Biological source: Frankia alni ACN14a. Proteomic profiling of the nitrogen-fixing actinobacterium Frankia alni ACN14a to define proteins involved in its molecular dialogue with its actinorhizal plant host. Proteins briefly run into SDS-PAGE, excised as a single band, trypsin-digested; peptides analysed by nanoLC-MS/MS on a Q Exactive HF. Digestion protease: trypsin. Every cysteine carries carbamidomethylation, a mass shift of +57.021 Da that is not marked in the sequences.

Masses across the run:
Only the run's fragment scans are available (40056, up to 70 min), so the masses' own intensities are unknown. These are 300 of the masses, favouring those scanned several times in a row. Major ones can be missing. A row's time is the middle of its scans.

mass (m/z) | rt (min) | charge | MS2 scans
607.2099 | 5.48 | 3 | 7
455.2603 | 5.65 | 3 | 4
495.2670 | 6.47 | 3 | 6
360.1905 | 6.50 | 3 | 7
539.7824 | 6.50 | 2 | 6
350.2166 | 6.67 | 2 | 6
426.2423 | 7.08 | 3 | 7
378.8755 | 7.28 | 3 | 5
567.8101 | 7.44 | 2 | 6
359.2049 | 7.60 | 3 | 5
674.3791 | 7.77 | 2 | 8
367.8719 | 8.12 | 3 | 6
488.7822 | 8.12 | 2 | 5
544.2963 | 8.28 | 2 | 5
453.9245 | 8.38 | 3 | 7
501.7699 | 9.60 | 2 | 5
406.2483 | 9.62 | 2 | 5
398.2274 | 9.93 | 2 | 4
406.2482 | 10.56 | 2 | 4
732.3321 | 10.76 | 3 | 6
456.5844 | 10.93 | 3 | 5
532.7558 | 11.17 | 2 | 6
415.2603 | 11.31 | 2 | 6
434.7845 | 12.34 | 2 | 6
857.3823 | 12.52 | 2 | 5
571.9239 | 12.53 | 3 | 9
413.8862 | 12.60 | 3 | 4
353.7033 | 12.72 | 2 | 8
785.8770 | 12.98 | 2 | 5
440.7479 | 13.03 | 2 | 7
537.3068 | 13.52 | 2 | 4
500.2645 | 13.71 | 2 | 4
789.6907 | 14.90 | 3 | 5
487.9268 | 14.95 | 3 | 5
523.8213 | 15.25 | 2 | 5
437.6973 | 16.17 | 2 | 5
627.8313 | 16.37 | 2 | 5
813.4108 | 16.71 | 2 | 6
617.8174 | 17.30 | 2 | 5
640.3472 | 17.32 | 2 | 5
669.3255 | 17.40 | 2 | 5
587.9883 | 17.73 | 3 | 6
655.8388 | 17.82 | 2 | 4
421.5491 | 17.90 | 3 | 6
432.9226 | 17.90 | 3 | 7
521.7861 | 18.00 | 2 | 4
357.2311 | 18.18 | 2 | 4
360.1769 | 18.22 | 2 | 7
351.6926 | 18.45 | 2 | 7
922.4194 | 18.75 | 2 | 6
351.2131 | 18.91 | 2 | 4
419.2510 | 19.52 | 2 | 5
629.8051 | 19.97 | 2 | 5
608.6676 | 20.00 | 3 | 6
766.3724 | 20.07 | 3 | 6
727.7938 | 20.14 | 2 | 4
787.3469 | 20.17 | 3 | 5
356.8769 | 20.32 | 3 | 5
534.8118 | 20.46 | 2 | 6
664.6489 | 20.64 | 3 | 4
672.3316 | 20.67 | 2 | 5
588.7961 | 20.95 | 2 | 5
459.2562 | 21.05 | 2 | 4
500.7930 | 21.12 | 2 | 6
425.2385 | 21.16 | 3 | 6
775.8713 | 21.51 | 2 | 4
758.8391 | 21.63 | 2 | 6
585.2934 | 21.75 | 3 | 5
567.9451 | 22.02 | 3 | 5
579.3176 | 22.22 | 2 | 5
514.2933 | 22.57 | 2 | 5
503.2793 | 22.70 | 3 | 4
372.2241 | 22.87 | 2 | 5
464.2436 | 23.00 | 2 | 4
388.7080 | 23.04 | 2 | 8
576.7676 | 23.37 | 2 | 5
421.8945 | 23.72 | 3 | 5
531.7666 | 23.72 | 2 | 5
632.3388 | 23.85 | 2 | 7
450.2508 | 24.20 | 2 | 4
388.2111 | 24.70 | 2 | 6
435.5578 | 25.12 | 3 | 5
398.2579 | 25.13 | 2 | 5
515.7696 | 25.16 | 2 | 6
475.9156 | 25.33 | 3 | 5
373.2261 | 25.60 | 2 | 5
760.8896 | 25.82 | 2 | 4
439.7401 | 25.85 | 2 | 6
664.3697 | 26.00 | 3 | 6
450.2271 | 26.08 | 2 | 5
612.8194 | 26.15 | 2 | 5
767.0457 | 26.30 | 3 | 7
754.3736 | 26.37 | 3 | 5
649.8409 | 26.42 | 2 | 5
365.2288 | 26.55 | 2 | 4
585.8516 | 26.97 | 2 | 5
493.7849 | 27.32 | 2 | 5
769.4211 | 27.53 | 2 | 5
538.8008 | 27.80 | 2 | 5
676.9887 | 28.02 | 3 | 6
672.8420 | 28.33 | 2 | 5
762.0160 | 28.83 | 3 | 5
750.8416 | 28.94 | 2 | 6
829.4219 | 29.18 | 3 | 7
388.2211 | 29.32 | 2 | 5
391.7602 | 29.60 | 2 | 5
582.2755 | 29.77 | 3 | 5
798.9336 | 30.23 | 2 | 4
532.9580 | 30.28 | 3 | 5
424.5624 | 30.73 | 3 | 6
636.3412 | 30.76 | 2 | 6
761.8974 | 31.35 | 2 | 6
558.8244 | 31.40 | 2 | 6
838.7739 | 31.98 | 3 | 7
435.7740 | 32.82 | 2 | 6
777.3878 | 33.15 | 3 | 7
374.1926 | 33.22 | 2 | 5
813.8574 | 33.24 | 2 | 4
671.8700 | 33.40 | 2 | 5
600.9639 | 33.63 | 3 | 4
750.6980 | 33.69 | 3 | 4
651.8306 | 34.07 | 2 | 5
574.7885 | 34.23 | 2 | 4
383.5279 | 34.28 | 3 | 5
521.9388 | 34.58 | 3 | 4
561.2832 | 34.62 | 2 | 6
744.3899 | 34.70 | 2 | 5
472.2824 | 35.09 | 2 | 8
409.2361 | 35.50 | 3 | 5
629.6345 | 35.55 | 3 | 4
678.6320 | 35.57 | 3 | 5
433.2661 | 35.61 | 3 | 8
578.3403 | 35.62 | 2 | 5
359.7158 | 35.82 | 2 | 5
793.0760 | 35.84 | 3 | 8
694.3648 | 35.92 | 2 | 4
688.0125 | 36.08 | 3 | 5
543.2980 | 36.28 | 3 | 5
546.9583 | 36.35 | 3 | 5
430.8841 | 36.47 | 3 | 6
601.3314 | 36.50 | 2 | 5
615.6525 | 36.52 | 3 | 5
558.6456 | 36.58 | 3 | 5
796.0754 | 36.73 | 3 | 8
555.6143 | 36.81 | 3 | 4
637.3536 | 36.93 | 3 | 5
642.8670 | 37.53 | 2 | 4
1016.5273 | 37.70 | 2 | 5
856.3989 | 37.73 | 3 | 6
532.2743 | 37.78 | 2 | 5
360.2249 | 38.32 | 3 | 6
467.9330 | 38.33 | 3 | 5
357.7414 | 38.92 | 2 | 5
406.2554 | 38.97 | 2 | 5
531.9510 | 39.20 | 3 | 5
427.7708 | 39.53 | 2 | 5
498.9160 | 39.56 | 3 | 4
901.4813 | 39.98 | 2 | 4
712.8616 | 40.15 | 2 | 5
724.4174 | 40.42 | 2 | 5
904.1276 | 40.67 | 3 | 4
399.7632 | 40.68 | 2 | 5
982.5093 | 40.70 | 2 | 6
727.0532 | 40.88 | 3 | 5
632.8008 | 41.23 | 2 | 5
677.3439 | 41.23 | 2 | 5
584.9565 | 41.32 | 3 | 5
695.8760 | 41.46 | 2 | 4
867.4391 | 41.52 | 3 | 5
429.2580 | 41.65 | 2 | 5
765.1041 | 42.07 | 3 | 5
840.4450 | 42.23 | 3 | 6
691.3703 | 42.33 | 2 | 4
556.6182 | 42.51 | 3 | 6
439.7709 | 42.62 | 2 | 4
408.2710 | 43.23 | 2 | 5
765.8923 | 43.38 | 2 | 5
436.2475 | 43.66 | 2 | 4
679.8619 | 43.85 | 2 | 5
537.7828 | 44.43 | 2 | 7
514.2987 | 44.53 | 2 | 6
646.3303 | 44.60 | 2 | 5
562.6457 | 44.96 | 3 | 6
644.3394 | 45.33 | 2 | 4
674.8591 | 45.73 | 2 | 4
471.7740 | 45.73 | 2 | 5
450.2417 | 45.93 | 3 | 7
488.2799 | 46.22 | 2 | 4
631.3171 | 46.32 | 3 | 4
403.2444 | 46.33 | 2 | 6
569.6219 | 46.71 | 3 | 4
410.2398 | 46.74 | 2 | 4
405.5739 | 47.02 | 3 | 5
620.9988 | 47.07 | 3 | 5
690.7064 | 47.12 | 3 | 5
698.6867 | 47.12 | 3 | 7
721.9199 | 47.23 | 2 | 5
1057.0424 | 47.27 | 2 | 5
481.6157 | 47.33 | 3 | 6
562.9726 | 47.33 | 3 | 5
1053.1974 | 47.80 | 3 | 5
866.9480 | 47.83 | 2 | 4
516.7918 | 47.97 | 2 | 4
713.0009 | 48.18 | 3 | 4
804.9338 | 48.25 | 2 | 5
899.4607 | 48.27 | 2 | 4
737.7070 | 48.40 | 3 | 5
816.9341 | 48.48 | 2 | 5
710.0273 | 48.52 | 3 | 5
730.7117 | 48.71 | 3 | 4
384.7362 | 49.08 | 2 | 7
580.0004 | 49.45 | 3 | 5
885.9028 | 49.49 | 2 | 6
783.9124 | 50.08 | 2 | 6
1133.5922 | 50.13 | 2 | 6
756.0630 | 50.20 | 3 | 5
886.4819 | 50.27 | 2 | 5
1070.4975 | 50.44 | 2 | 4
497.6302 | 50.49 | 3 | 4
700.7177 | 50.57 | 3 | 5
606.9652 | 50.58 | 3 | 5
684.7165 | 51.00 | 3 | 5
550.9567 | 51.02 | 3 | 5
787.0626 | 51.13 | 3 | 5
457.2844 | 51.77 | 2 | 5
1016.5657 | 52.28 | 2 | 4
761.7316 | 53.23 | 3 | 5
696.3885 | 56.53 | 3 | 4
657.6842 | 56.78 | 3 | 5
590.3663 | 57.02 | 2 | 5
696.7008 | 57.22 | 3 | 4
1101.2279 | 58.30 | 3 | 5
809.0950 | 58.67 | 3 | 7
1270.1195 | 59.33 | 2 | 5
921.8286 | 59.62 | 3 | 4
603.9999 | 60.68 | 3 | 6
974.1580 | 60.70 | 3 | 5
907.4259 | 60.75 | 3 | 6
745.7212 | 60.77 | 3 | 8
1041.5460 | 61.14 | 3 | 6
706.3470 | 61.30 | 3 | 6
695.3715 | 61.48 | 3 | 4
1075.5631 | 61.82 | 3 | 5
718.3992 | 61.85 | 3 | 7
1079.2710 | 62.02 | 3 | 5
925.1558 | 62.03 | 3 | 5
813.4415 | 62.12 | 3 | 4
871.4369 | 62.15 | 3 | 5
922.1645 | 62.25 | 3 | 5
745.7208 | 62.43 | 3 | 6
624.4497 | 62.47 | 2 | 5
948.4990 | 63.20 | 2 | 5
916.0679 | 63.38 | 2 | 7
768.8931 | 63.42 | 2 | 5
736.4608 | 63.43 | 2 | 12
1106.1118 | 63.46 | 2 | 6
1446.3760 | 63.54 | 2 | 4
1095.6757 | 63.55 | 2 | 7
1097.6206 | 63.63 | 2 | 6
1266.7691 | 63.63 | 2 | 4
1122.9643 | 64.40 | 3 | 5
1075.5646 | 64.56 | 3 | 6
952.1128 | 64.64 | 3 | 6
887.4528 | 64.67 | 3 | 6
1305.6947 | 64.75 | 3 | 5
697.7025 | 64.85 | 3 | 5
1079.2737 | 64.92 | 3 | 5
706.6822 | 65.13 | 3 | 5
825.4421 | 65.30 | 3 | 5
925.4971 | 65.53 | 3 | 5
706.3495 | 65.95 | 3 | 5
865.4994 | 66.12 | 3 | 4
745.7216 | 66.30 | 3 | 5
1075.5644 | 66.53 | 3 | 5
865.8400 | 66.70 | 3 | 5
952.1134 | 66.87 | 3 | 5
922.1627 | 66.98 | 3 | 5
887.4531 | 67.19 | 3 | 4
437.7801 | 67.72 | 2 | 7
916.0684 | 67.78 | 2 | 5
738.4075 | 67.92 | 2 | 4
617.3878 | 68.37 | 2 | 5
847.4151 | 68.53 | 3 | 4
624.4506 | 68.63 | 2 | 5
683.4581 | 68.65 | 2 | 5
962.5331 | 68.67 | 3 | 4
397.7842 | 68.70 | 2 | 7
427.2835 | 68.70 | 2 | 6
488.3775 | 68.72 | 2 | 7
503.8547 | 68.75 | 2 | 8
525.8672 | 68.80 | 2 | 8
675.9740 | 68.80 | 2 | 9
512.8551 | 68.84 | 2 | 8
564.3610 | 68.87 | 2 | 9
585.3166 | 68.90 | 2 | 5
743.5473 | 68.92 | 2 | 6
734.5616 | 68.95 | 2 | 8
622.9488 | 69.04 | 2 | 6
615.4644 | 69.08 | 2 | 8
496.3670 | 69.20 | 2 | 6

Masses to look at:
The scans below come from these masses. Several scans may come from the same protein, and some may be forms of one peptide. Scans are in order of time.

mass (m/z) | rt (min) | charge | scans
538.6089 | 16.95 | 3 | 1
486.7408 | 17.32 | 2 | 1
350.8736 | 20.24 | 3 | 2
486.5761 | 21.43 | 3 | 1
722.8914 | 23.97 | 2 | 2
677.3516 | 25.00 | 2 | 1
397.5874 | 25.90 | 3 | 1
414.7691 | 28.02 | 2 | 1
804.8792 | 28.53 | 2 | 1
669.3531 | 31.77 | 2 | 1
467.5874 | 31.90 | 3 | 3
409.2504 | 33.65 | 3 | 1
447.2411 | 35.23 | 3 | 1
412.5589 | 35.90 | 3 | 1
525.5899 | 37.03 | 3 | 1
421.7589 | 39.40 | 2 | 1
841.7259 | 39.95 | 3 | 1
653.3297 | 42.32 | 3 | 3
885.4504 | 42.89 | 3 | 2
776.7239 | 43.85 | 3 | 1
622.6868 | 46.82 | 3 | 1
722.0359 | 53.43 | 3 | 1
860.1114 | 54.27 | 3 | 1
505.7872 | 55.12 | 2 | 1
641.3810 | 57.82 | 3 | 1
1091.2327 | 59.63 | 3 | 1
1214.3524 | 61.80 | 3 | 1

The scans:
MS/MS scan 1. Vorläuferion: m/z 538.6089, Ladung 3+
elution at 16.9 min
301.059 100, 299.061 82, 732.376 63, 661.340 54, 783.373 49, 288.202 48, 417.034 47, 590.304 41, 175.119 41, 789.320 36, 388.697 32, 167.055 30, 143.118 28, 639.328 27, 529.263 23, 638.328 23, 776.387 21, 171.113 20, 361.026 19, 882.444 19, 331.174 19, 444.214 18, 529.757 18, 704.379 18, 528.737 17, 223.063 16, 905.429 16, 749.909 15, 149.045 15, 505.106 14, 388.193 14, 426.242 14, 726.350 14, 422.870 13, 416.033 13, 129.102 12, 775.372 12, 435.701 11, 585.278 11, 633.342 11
What it could be:
- RATFNAAVGNADAHAK	good, 90%
Source protein: HipA protein (FRAAL0260, Q0RU08)
Interpreted peaks:
129.102: y1-H2O
331.174: b6^2+
426.242: y4
590.304: b5
633.342: a6
661.340: b6
704.379: a7
726.350: y7
732.376: b7
783.373: y8
882.444: y9

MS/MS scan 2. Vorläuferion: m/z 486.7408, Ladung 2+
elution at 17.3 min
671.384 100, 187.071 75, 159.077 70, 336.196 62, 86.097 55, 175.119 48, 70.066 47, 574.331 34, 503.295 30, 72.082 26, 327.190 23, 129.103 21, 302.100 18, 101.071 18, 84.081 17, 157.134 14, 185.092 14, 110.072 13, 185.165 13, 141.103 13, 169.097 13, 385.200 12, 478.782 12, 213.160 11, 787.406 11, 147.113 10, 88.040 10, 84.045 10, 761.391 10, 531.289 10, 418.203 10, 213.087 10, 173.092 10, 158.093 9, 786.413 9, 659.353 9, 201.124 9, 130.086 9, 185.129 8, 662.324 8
What it could be:
- DADPATQVR	firm, 99%
Source protein: VWFA domain-containing protein (FRAAL5146, Q0RFF8)
Interpreted peaks:
70.066: P immonium
72.082: V immonium
84.045: Q-NH3 immonium
88.040: a1
101.071: Q immonium
141.103: internal PA-CO
158.093: y1-NH3
159.077: a2
169.097: internal PA
173.092: internal AT
175.119: y1
185.092: internal DP-CO
187.071: b2
213.087: internal DP
302.100: b3
327.190: y6-H2O^2+
336.196: y6^2+
385.200: y7-NH3^2+
503.295: y4
574.331: y5
671.384: y6
786.413: y7

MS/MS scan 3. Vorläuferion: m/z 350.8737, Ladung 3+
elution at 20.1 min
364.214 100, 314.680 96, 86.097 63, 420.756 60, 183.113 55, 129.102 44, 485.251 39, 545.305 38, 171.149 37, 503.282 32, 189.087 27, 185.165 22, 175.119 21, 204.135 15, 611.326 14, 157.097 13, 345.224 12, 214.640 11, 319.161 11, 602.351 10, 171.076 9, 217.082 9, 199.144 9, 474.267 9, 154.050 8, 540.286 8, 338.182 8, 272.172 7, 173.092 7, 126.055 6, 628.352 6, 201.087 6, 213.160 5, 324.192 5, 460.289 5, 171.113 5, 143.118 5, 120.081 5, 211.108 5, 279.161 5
What it could be:
- VQLDHVLAR	speculative, 20%
- GLRLTTAYR	speculative, 20%
Source protein: Endonuclease/exonuclease/phosphatase domain-containing protein (FRAAL6045, Q0RD05), if the peptide is right
Interpreted peaks (first sequence):
86.097: L/I immonium
175.119: y1
211.108: b2-NH3
324.192: b3-NH3
338.182: b6-NH3^2+

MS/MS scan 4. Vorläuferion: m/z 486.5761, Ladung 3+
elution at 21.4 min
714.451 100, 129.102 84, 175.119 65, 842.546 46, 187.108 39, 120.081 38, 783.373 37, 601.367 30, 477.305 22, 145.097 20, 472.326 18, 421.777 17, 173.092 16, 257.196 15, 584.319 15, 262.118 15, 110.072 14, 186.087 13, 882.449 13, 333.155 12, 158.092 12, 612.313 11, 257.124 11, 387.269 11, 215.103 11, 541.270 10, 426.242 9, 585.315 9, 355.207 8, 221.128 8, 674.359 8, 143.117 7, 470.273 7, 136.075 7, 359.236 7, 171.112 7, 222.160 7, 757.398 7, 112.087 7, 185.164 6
Compared with scan 1, the neutral mass is about 156.10 Da lighter. The peaks in common include scan 1's y4, y8 and y9.
What it could be:
- ATFNAAVGNADAHAK	firm, 99%
Source protein: HipA protein (FRAAL0260, Q0RU08)
Interpreted peaks:
110.072: H immonium
120.081: F immonium
129.102: y1-H2O
145.097: a2
173.092: b2
257.124: internal NAA
333.155: internal FNA
355.207: y3
426.242: y4
541.270: y5
612.313: y6
783.373: y8
882.449: y9

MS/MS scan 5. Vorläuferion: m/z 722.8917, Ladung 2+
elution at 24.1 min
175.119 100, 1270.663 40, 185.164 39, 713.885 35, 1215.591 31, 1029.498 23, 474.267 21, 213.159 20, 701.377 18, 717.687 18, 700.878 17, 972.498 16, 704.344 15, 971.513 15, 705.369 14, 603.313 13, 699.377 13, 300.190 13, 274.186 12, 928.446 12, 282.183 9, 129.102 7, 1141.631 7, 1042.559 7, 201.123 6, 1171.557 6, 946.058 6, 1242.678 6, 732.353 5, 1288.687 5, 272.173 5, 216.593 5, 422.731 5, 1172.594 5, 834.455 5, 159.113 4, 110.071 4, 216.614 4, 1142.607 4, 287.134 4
What it could be:
- VLSVTGREEAVER	firm, 99%
Source protein: DUF3027 domain-containing protein (FRAAL6731, Q0RB34)
Interpreted peaks:
175.119: y1
185.164: a2
201.123: internal LS
213.159: b2
282.183: b3-H2O
287.134: y2-NH3
300.190: b3
474.267: y4
603.313: y5
713.885: p-H2O^2+
732.353: y6
928.446: y8-NH3
971.513: b9
1029.498: y9-NH3
1042.559: b10
1141.631: b11
1215.591: y11-NH3
1270.663: b12

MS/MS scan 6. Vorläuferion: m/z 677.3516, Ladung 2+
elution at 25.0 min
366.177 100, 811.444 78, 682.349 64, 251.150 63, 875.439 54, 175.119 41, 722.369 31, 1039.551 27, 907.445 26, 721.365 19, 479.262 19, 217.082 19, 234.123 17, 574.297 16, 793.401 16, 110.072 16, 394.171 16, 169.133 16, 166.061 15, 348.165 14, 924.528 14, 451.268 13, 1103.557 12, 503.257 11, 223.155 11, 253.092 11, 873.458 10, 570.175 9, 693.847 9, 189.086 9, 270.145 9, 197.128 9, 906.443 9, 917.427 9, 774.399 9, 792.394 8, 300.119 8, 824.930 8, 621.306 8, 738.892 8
What it could be:
- LHDIPATVAGGM(ox)R	good, 90%
Source protein: Orotidine 5'-phosphate decarboxylase (pyrF, Q0RF82)
Interpreted peaks:
110.072: H immonium
175.119: y1
223.155: a2
251.150: b2
270.145: internal PAT
348.165: b3-H2O
366.177: b3
451.268: a4
479.262: b4
811.444: y9-CH4SO
875.439: y9
924.528: y10-CH4SO
1039.551: y11-CH4SO
1103.557: y11

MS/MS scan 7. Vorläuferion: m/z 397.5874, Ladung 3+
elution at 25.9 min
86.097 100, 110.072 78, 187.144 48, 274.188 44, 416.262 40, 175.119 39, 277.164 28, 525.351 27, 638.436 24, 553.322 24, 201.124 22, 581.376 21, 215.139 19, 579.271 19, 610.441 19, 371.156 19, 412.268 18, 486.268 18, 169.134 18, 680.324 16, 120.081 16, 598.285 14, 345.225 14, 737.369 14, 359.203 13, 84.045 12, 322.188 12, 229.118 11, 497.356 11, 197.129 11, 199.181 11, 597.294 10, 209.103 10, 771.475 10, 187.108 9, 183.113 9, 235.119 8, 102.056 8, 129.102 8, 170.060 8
What it could be:
- RGVVLLHAGIR	firm, 99%
Source protein: N-acetyltransferase domain-containing protein (FRAAL4900, Q0RG48)
Interpreted peaks:
86.097: L/I immonium
110.072: H immonium
175.119: y1
209.103: internal HA
277.164: y5^2+
322.188: internal LHA
345.225: y3
412.268: b4
416.262: y4
497.356: a5
525.351: b5
553.322: y5
610.441: a6
638.436: b6

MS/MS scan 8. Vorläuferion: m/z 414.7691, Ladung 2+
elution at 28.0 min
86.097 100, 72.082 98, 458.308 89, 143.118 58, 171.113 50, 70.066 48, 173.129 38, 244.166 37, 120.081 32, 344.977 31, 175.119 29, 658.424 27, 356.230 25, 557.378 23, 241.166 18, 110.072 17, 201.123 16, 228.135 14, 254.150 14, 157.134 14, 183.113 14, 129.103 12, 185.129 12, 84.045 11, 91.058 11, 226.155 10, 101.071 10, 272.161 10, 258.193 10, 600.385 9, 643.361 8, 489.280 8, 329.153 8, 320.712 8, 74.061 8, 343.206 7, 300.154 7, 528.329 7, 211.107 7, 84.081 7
What it could be:
- SLAVLVAR	good, 95%
Source protein: ATP-dependent RNA helicase (FRAAL6573, Q0RBI9)
Interpreted peaks:
72.082: V immonium
86.097: L/I immonium
143.118: internal AV-CO
157.134: internal LA-CO
171.113: internal AV
173.129: a2
175.119: y1
183.113: b2-H2O
185.129: internal LA
201.123: b2
244.166: a3
254.150: b3-H2O
272.161: b3
458.308: y4
557.378: y5

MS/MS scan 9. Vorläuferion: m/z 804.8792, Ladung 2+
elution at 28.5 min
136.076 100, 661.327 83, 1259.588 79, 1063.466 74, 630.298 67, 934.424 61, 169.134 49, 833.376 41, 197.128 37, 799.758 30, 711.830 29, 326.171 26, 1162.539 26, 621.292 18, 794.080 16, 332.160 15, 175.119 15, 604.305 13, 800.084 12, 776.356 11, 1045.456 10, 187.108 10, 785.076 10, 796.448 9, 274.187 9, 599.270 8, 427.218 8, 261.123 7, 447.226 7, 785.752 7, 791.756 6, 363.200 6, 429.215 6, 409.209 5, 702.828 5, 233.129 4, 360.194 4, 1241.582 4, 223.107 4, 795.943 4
What it could be:
- VSYPVETGDGPGSSTR	firm, 99%
Source protein: N-acetyltransferase domain-containing protein (FRAAL4900, Q0RG48)
Interpreted peaks:
136.076: Y immonium
169.134: internal PV-CO
175.119: y1
187.108: b2
197.128: internal PV
233.129: internal YP-CO
261.123: internal YP
326.171: internal PVE
332.160: b3-H2O
360.194: internal YPV
363.200: y3
427.218: internal PVET
429.215: b4-H2O
447.226: b4
599.270: internal PVETGD
604.305: y6
621.292: y13-H2O^2+
630.298: y13^2+
661.327: y7
702.828: y14-H2O^2+
711.830: y14^2+
776.356: y8
833.376: y9
934.424: y10
1045.456: y11-H2O
1063.466: y11
1162.539: y12
1241.582: y13-H2O
1259.588: y13

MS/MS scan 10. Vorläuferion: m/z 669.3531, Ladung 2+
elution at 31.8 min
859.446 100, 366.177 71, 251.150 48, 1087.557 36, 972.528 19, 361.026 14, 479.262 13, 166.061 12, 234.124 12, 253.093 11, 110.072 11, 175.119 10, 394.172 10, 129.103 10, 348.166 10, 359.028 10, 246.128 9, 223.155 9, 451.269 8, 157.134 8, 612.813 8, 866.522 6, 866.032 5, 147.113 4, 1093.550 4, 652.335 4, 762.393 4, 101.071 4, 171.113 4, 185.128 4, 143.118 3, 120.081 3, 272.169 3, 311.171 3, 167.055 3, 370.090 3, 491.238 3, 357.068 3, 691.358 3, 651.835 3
Relative to scan 6, this peptide measures about 16.00 Da lighter. Shared peaks include scan 6's b2, b3, b4 and y1. Shifted by that mass: scan 6's y9 to 859.446, y11 to 1087.557.
What it could be:
- LHDIPATVAGGMR	firm, 99%
Source protein: Orotidine 5'-phosphate decarboxylase (pyrF, Q0RF82)
Interpreted peaks:
110.072: H immonium
143.118: internal VA-CO
171.113: internal VA
175.119: y1
223.155: a2
251.150: b2
253.093: internal HD
348.166: b3-H2O
366.177: b3
451.269: a4
479.262: b4
491.238: y5
612.813: y12^2+
691.358: y7
762.393: y8
859.446: y9
972.528: y10
1087.557: y11

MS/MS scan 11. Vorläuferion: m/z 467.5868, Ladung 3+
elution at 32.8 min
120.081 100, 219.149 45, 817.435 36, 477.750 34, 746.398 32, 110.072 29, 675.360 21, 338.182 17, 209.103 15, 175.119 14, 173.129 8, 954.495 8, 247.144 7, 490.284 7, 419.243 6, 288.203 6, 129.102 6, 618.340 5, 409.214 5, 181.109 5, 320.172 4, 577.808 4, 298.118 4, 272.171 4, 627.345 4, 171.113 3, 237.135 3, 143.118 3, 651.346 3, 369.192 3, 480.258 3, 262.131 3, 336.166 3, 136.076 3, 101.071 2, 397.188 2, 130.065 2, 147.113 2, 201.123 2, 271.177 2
What it could be:
- FVTVHAAGGAAMIR	firm, 99%
Source protein: Orotidine 5'-phosphate decarboxylase (pyrF, Q0RF82)
Interpreted peaks:
110.072: H immonium
120.081: F immonium
173.129: internal VT-CO
175.119: y1
181.109: internal HA-CO
201.123: internal VT
209.103: internal HA
219.149: a2
237.135: internal VH
247.144: b2
271.177: y2-NH3
288.203: y2
338.182: y7^2+
419.243: y3
477.750: y10^2+
490.284: y4
577.808: y12^2+
618.340: y6
627.345: y13^2+
675.360: y7
746.398: y8
817.435: y9
954.495: y10

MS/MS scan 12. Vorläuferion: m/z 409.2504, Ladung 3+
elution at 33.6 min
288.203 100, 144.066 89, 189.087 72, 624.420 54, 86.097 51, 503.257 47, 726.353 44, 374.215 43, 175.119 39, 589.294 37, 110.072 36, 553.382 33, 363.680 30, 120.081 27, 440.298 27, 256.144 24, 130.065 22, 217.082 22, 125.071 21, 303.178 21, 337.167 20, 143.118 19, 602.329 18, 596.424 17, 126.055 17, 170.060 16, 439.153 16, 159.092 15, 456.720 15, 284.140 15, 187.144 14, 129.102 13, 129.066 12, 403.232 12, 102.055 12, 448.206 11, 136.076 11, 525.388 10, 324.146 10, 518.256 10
What it could be:
- RLAVLAVEAGAR	firm, 99%
Source protein: Orotidine 5'-phosphate decarboxylase (pyrF, Q0RF82)
Interpreted peaks:
86.097: L/I immonium
102.055: E immonium
175.119: y1
303.178: y3
374.215: y4
440.298: b4
503.257: y5
525.388: a5
553.382: b5
596.424: a6
602.329: y6
624.420: b6
Another precursor seems to contribute: DTPWHADDLR, 3+, precursor 409.19. Ions: b2 217.082, y2 288.203, y3 403.232, y4 518.256, y5 589.294, y6 726.353

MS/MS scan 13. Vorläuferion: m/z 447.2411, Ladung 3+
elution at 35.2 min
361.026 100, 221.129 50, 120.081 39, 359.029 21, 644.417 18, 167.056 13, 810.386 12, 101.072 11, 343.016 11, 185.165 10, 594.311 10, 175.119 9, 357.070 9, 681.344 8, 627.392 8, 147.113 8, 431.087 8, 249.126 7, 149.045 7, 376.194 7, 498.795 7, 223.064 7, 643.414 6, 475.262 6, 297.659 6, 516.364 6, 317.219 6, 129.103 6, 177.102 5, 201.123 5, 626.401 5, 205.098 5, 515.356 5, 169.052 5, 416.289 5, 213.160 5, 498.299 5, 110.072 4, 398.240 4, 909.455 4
What it could be:
- FGILVESPHQGR	firm, 99%
Source protein: N-acetyltransferase domain-containing protein (FRAAL4900, Q0RG48)
Interpreted peaks:
101.072: Q immonium
110.072: H immonium
120.081: F immonium
175.119: y1
177.102: a2
205.098: b2
297.659: y5^2+
594.311: y5
681.344: y6
810.386: y7
909.455: y8
Another precursor seems to contribute: TFQVVAVK, 2+, precursor 446.27. Ions: y1 147.113, y3 317.219, y4 416.289, y5 515.356, y6 643.414

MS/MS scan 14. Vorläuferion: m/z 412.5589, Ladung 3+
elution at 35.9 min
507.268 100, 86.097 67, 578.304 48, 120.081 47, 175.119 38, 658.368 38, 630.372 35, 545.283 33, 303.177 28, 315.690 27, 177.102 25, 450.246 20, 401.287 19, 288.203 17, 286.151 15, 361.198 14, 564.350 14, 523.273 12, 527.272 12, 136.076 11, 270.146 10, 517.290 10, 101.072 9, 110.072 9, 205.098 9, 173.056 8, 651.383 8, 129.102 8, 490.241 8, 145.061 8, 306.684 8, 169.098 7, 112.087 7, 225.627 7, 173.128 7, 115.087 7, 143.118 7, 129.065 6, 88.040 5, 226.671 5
What it could be:
- GFRPSLAGFQR	firm, 99%
Source protein: HipA protein (FRAAL0260, Q0RU08)
Interpreted peaks:
86.097: L/I immonium
101.072: Q immonium
112.087: R-NH3 immonium
120.081: F immonium
129.065: internal AG
175.119: y1
177.102: a2
205.098: b2
225.627: y3^2+
286.151: y2-NH3
303.177: y2
361.198: b3
450.246: y3
490.241: y4-NH3
507.268: y4
517.290: a5
527.272: b5-H2O
545.283: b5
578.304: y5
630.372: a6
658.368: b6

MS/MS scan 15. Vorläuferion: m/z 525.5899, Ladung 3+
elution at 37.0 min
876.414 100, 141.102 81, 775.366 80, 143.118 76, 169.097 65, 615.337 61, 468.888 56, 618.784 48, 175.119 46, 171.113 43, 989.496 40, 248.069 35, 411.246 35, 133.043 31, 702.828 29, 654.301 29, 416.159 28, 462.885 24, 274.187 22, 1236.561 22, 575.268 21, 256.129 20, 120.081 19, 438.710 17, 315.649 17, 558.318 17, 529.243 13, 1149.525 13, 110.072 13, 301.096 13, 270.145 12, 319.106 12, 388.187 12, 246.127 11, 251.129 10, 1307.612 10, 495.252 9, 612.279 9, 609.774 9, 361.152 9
What it could be:
- VAPASCLTCGFHVR	firm, 99%
Source protein: DUF3027 domain-containing protein (FRAAL6731, Q0RB34)
Interpreted peaks:
110.072: H immonium
120.081: F immonium
133.043: C(cam) immonium
141.102: internal AP-CO
143.118: a2
169.097: internal AP
171.113: b2
175.119: y1
248.069: internal SC
256.129: internal PAS
274.187: y2
301.096: internal ASC-H2O
319.106: internal ASC
361.152: internal SCL
388.187: y6^2+
411.246: y3
416.159: internal PASC
438.710: y7^2+
468.888: y12^3+
495.252: y8^2+
529.243: internal PASCL
558.318: y4
575.268: y9^2+
609.774: y10-H2O^2+
615.337: y5
618.784: y10^2+
654.301: y11^2+
702.828: y12^2+
775.366: y6
876.414: y7
989.496: y8
1149.525: y9
1236.561: y10

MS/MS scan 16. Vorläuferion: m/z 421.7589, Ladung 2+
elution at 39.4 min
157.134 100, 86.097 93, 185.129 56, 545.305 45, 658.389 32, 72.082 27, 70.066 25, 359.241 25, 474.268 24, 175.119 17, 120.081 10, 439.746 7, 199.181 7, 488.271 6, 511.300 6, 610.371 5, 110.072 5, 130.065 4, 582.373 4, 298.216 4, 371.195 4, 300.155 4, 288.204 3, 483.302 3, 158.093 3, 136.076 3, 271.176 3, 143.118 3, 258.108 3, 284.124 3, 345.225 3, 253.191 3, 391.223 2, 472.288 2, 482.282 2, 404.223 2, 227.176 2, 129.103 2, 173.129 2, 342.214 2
What it could be:
- ALLADAIR	firm, 99%
Source protein: N-acetyltransferase domain-containing protein (FRAAL4900, Q0RG48)
Interpreted peaks:
86.097: L/I immonium
157.134: a2
158.093: y1-NH3
175.119: y1
185.129: b2
199.181: internal LL-CO
227.176: internal LL
258.108: internal ADA
271.176: y2-NH3
288.204: y2
298.216: b3
300.155: internal LAD
342.214: y3-NH3
359.241: y3
371.195: internal LADA
474.268: y4
545.305: y5
658.389: y6

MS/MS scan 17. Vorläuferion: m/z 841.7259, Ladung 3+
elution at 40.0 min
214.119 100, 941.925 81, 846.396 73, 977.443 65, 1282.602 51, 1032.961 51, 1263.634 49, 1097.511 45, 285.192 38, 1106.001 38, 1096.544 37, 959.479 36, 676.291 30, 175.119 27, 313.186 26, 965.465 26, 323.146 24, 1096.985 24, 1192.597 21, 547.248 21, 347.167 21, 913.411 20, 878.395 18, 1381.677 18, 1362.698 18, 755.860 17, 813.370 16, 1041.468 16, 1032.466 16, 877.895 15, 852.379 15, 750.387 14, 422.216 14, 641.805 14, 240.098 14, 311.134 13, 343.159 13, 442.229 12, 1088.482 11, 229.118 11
What it could be:
- AAAVEQAGAEDEVGEHLGIEAEGDR	firm, 99%
Source protein: DUF3027 domain-containing protein (FRAAL6731, Q0RB34)
Interpreted peaks:
175.119: y1
214.119: b3
229.118: internal VE
285.192: a4
313.186: b4
347.167: y3
442.229: b5
547.248: y5
641.805: y12^2+
676.291: y6
755.860: y14^2+
813.370: y15^2+
846.396: y8
877.895: y16^2+
878.395: y16^2+ isotope
913.411: y17^2+
941.925: y18^2+
959.479: y9
977.443: y19^2+
1032.466: y20-H2O^2+
1032.961: y20-NH3^2+
1041.468: y20^2+
1096.544: y10
1096.985: y21-H2O^2+
1106.001: y21^2+
1282.602: y12
1381.677: y13

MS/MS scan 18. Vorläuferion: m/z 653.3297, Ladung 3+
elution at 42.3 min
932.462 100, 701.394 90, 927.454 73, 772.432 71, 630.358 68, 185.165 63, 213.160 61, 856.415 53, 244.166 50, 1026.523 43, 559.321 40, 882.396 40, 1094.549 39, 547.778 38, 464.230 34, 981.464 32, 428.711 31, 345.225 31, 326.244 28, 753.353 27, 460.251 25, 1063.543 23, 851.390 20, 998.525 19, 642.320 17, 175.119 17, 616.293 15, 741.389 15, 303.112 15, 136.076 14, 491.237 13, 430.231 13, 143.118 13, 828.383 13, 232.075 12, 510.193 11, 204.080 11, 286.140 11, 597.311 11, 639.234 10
What it could be:
- TSREPAVDAVCAAAVDVAR	firm, 99%
Source protein: DUF3027 domain-containing protein (FRAAL6731, Q0RB34)
Interpreted peaks:
175.119: y1
204.080: internal CA-CO
232.075: internal CA
286.140: internal AVD
303.112: internal CAA
345.225: y3
428.711: b8^2+
460.251: y4
464.230: b9^2+
559.321: y5
630.358: y6
642.320: b6
701.394: y7
741.389: b7
772.432: y8
856.415: b8
927.454: b9
932.462: y9
998.525: a10
1026.523: b10

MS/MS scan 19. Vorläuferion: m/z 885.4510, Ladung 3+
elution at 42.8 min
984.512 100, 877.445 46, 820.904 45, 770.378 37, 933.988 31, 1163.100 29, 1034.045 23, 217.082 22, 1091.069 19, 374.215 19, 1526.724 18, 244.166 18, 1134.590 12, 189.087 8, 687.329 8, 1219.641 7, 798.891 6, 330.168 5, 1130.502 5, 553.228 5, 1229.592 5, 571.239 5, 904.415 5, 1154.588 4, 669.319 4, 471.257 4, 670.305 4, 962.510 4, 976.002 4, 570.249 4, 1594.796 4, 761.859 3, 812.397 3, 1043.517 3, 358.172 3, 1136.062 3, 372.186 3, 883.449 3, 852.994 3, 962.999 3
What it could be:
- SELGSNVTLITPGVRPEGSEAADQAR	firm, 99%
Source protein: Orotidine 5'-phosphate decarboxylase (pyrF, Q0RF82)
Interpreted peaks:
189.087: a2
217.082: b2
330.168: b3
358.172: internal GSNV
372.186: internal LGSN
374.215: y3
570.249: b6-H2O
571.239: b6-NH3
669.319: b7-H2O
670.305: b7-NH3
687.329: b7
761.859: y15-NH3^2+
770.378: y15^2+
812.397: y16-NH3^2+
820.904: y16^2+
877.445: y17^2+
883.449: b9-H2O
904.415: y9
933.988: y18^2+
976.002: y19-NH3^2+
984.512: y19^2+
1034.045: y20^2+
1091.069: y21^2+
1130.502: y11
1134.590: y22^2+
1154.588: y23-NH3^2+
1163.100: y23^2+
1219.641: y24^2+

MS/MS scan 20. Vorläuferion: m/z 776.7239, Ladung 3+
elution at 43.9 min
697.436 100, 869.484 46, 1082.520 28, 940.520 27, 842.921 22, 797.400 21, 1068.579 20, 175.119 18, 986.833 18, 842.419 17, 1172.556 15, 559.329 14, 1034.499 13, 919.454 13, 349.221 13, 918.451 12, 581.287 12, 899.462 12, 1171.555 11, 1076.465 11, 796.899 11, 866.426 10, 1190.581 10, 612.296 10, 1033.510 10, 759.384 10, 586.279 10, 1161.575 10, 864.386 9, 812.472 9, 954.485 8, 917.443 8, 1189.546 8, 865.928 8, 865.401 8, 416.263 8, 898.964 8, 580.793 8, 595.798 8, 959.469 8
What it could be:
- LSEANPHDPDLAGAAGDPALLAGR	good, 90%
Source protein: N-acetyltransferase domain-containing protein (FRAAL4900, Q0RG48)
Interpreted peaks:
175.119: y1
349.221: y7^2+
416.263: y4
612.296: b6
697.436: y7
864.386: b8
869.484: y9
940.520: y10
1068.579: y12
1076.465: b10
1189.546: b11

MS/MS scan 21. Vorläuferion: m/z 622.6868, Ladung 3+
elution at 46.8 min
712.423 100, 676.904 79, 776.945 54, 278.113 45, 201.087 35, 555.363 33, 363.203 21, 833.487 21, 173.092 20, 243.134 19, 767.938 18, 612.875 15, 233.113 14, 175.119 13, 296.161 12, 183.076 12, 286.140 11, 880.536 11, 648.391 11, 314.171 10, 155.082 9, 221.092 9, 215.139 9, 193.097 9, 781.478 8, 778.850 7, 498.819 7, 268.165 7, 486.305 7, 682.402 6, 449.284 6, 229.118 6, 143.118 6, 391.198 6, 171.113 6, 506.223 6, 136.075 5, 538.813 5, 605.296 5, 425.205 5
What it could be:
- EALEAGADLVVVGRPITR	firm, 99%
Source protein: Orotidine 5'-phosphate decarboxylase (pyrF, Q0RF82)
Interpreted peaks:
173.092: a2
175.119: y1
183.076: b2-H2O
201.087: b2
215.139: internal IT
229.118: internal DL
243.134: internal LE
296.161: b3-H2O
314.171: b3
425.205: b4-H2O
449.284: y8^2+
486.305: y4
498.819: y9^2+
555.363: y10^2+
612.875: y11^2+
648.391: y12^2+
676.904: y13^2+
682.402: y6-NH3
712.423: y14^2+
767.938: y15-H2O^2+
776.945: y15^2+
833.487: y16^2+
880.536: y8-NH3

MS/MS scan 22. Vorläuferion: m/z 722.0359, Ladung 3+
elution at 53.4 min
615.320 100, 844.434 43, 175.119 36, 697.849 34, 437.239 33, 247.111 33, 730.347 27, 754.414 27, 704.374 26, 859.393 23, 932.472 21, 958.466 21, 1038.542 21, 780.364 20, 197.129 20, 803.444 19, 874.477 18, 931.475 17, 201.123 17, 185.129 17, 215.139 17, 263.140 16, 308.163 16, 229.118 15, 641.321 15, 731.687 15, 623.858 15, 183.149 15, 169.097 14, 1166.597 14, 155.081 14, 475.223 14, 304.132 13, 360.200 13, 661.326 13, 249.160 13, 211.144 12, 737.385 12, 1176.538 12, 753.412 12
What it could be: unknown

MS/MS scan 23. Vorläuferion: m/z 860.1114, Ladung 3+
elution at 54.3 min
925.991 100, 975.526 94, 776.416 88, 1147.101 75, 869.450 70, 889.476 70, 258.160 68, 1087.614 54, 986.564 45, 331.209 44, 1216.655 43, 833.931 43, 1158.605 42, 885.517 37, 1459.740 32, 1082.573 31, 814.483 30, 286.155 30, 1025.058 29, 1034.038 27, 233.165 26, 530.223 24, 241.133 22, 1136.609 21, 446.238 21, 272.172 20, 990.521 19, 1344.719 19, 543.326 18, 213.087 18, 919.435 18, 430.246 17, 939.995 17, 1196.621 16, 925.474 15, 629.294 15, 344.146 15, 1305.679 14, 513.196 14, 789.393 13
What it could be:
- WVEDVVLADGGSVAVRPLGPDDVGR	firm, 99%
Source protein: N-acetyltransferase domain-containing protein (FRAAL4900, Q0RG48)
Interpreted peaks:
213.087: internal PD
258.160: a2
286.155: b2
331.209: y3
344.146: internal VED
446.238: y4
530.223: b4
629.294: b5
776.416: y16^2+
833.931: y17^2+
869.450: y18^2+
925.474: y9
925.991: y19^2+
975.526: y20^2+
1025.058: y21^2+
1082.573: y22^2+
1147.101: y23^2+
1196.621: y24^2+

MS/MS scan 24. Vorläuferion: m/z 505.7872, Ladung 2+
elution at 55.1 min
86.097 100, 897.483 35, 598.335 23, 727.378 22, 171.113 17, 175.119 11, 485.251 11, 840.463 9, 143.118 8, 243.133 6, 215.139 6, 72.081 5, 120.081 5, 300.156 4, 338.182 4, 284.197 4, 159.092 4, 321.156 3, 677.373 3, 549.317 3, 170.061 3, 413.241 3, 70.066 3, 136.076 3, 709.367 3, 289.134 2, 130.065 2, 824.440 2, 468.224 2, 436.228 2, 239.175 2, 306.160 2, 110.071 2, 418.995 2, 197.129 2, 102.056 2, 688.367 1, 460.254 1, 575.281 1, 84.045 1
What it could be:
- IGLELFYR	firm, 99%
Source protein: Orotidine 5'-phosphate decarboxylase (pyrF, Q0RF82)
Interpreted peaks:
84.045: E-H2O immonium
86.097: L/I immonium
102.056: E immonium
120.081: F immonium
136.076: Y immonium
143.118: a2
171.113: b2
175.119: y1
215.139: internal LE-CO
243.133: internal LE
284.197: b3
300.156: internal GLE
321.156: y2-NH3
338.182: y2
413.241: b4
468.224: y3-NH3
485.251: y3
598.335: y4
709.367: y5-H2O
727.378: y5
840.463: y6
897.483: y7
Another precursor seems to contribute: WFQLGFGR, 2+, precursor 505.76. Ions: y4 436.228, y5 549.317, y6 677.373, y7 824.440

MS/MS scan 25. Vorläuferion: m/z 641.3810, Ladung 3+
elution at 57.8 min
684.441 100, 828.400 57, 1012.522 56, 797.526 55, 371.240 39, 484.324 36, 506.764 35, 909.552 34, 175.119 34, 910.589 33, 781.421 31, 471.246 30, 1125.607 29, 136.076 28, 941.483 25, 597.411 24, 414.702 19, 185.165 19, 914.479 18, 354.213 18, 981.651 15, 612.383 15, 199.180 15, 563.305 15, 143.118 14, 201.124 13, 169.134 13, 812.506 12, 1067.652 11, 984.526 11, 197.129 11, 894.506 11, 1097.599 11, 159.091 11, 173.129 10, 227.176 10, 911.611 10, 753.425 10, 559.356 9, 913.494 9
What it could be:
- RPGEPAYGIALISLLPVR	firm, 99%
Source protein: Endonuclease/exonuclease/phosphatase domain-containing protein (FRAAL6045, Q0RD05)
Interpreted peaks:
136.076: Y immonium
169.134: internal PV-CO
173.129: internal IS-CO
175.119: y1
197.129: internal PV
199.180: internal LI-CO
201.124: internal IS
227.176: internal LI
354.213: y3-NH3
371.240: y3
414.702: b8^2+
471.246: b9^2+
484.324: y4
506.764: b10^2+
563.305: b11^2+
597.411: y5
684.441: y6
797.526: y7
828.400: b8
913.494: a9
941.483: b9
981.651: y9
984.526: a10
1012.522: b10
1125.607: b11

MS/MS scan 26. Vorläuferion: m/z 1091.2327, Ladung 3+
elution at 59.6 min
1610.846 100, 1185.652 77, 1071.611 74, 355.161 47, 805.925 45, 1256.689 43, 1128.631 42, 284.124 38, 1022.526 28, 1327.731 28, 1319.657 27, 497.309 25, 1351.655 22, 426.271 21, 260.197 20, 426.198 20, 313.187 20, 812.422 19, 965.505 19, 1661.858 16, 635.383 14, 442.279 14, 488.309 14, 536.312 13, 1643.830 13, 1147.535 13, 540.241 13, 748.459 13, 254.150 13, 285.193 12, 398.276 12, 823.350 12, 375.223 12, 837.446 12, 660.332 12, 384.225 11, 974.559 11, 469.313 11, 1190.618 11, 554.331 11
What it could be:
- AAGLLAGPADGAGPAELGTAPGEAAGGPPELFLDLK	firm, 99%
Source protein: Orotidine 5'-phosphate decarboxylase (pyrF, Q0RF82)
Interpreted peaks:
260.197: y2
284.124: internal PAD
285.193: a4
313.187: b4
355.161: internal GPAE
375.223: y3
398.276: a5
426.198: internal PGEAA
426.271: b5
469.313: a6
488.309: y4
497.309: b6
536.312: y9^2+
554.331: b7
635.383: y5
748.459: y6
805.925: y16^2+
837.446: b10
965.505: b12
974.559: y8
1022.526: b13
1071.611: y9
1128.631: y10
1185.652: y11
1190.618: b15
1256.689: y12
1319.657: b16
1327.731: y13
1610.846: y16
1643.830: b20-H2O
1661.858: b20

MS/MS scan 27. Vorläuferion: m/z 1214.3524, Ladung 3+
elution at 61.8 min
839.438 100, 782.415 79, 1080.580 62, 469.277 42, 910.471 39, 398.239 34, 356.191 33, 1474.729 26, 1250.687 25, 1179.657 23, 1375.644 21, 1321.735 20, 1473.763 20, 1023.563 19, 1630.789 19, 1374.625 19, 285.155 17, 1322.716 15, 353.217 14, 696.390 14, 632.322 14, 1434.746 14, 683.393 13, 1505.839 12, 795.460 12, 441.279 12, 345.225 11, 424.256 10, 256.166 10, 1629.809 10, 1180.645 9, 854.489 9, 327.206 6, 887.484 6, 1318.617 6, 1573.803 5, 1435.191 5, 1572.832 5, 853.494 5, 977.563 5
What it could be:
- AAIAAAPTVEVAVVTVLTSLDAAALAAVGLAGPPQDAVR with an M+1 precursor	good, 90%
Source protein: Orotidine 5'-phosphate decarboxylase (pyrF, Q0RF82)
Interpreted peaks:
256.166: b3
327.206: b4
345.225: y3
398.239: b5
441.279: a6
469.277: b6
782.415: y7
839.438: y8
910.471: y9
1023.563: y10
1080.580: y11
1179.657: y12
1180.645: y25-NH3^2+
1250.687: y13
1321.735: y14
1505.839: y16

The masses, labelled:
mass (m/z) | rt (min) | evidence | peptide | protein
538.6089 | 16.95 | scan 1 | RATFNAAVGNADAHAK | HipA protein (Q0RU08)
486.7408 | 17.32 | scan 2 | DADPATQVR | VWFA domain-containing protein (Q0RFF8)
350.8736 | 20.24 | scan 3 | VQLDHVLAR (only a guess) | Endonuclease/exonuclease/phosphatase domain-containing protein (Q0RD05), if the peptide is right
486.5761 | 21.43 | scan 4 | ATFNAAVGNADAHAK | HipA protein (Q0RU08)
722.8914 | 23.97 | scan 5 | VLSVTGREEAVER | DUF3027 domain-containing protein (Q0RB34)
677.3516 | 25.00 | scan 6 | LHDIPATVAGGM(ox)R | pyrF
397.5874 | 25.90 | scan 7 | RGVVLLHAGIR | N-acetyltransferase domain-containing protein (Q0RG48)
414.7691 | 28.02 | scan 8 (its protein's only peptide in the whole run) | SLAVLVAR | ATP-dependent RNA helicase (Q0RBI9) (rests on one peptide)
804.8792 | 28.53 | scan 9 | VSYPVETGDGPGSSTR | N-acetyltransferase domain-containing protein (Q0RG48)
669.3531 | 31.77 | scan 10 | LHDIPATVAGGMR | pyrF
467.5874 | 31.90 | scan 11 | FVTVHAAGGAAMIR | pyrF
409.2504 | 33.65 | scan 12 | RLAVLAVEAGAR | pyrF
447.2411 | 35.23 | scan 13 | FGILVESPHQGR | N-acetyltransferase domain-containing protein (Q0RG48)
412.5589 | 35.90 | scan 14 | GFRPSLAGFQR | HipA protein (Q0RU08)
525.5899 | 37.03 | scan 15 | VAPASCLTCGFHVR | DUF3027 domain-containing protein (Q0RB34)
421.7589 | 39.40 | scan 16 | ALLADAIR | N-acetyltransferase domain-containing protein (Q0RG48)
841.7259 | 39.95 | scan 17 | AAAVEQAGAEDEVGEHLGIEAEGDR | DUF3027 domain-containing protein (Q0RB34)
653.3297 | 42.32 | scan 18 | TSREPAVDAVCAAAVDVAR | DUF3027 domain-containing protein (Q0RB34)
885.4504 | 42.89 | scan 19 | SELGSNVTLITPGVRPEGSEAADQAR | pyrF
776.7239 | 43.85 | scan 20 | LSEANPHDPDLAGAAGDPALLAGR | N-acetyltransferase domain-containing protein (Q0RG48)
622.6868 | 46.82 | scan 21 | EALEAGADLVVVGRPITR | pyrF
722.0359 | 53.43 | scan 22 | unlabelled | -
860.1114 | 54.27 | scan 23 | WVEDVVLADGGSVAVRPLGPDDVGR | N-acetyltransferase domain-containing protein (Q0RG48)
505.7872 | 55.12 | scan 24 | IGLELFYR | pyrF
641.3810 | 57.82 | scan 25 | RPGEPAYGIALISLLPVR | Endonuclease/exonuclease/phosphatase domain-containing protein (Q0RD05)
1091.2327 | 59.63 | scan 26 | AAGLLAGPADGAGPAELGTAPGEAAGGPPELFLDLK | pyrF
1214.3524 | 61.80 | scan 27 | AAIAAAPTVEVAVVTVLTSLDAAALAAVGLAGPPQDAVR with an M+1 precursor | pyrF

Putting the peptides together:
- Scans 1, 4 and 14: 3 peptides of HipA protein (FRAAL0260, Q0RU08). These scans cover residues 156-166 and 297-312 of its 432 residues.
- Scans 5, 15, 17 and 18: 4 peptides of DUF3027 domain-containing protein (FRAAL6731, Q0RB34). These scans cover residues 145-188, 291-303 and 318-331 of its 426 residues.
- Scans 6, 10, 11, 12, 19, 21, 24, 26 and 27: 8 peptides of Orotidine 5'-phosphate decarboxylase (pyrF, Q0RF82). These scans cover residues 44-51, 62-110, 119-183, 197-222 and 228-245 of its 269 residues.
- Scans 7, 9, 13, 16, 20 and 23: 6 peptides of N-acetyltransferase domain-containing protein (FRAAL4900, Q0RG48). These scans cover residues 29-53, 61-84, 121-132, 186-201, 327-334 and 883-893 of its 912 residues.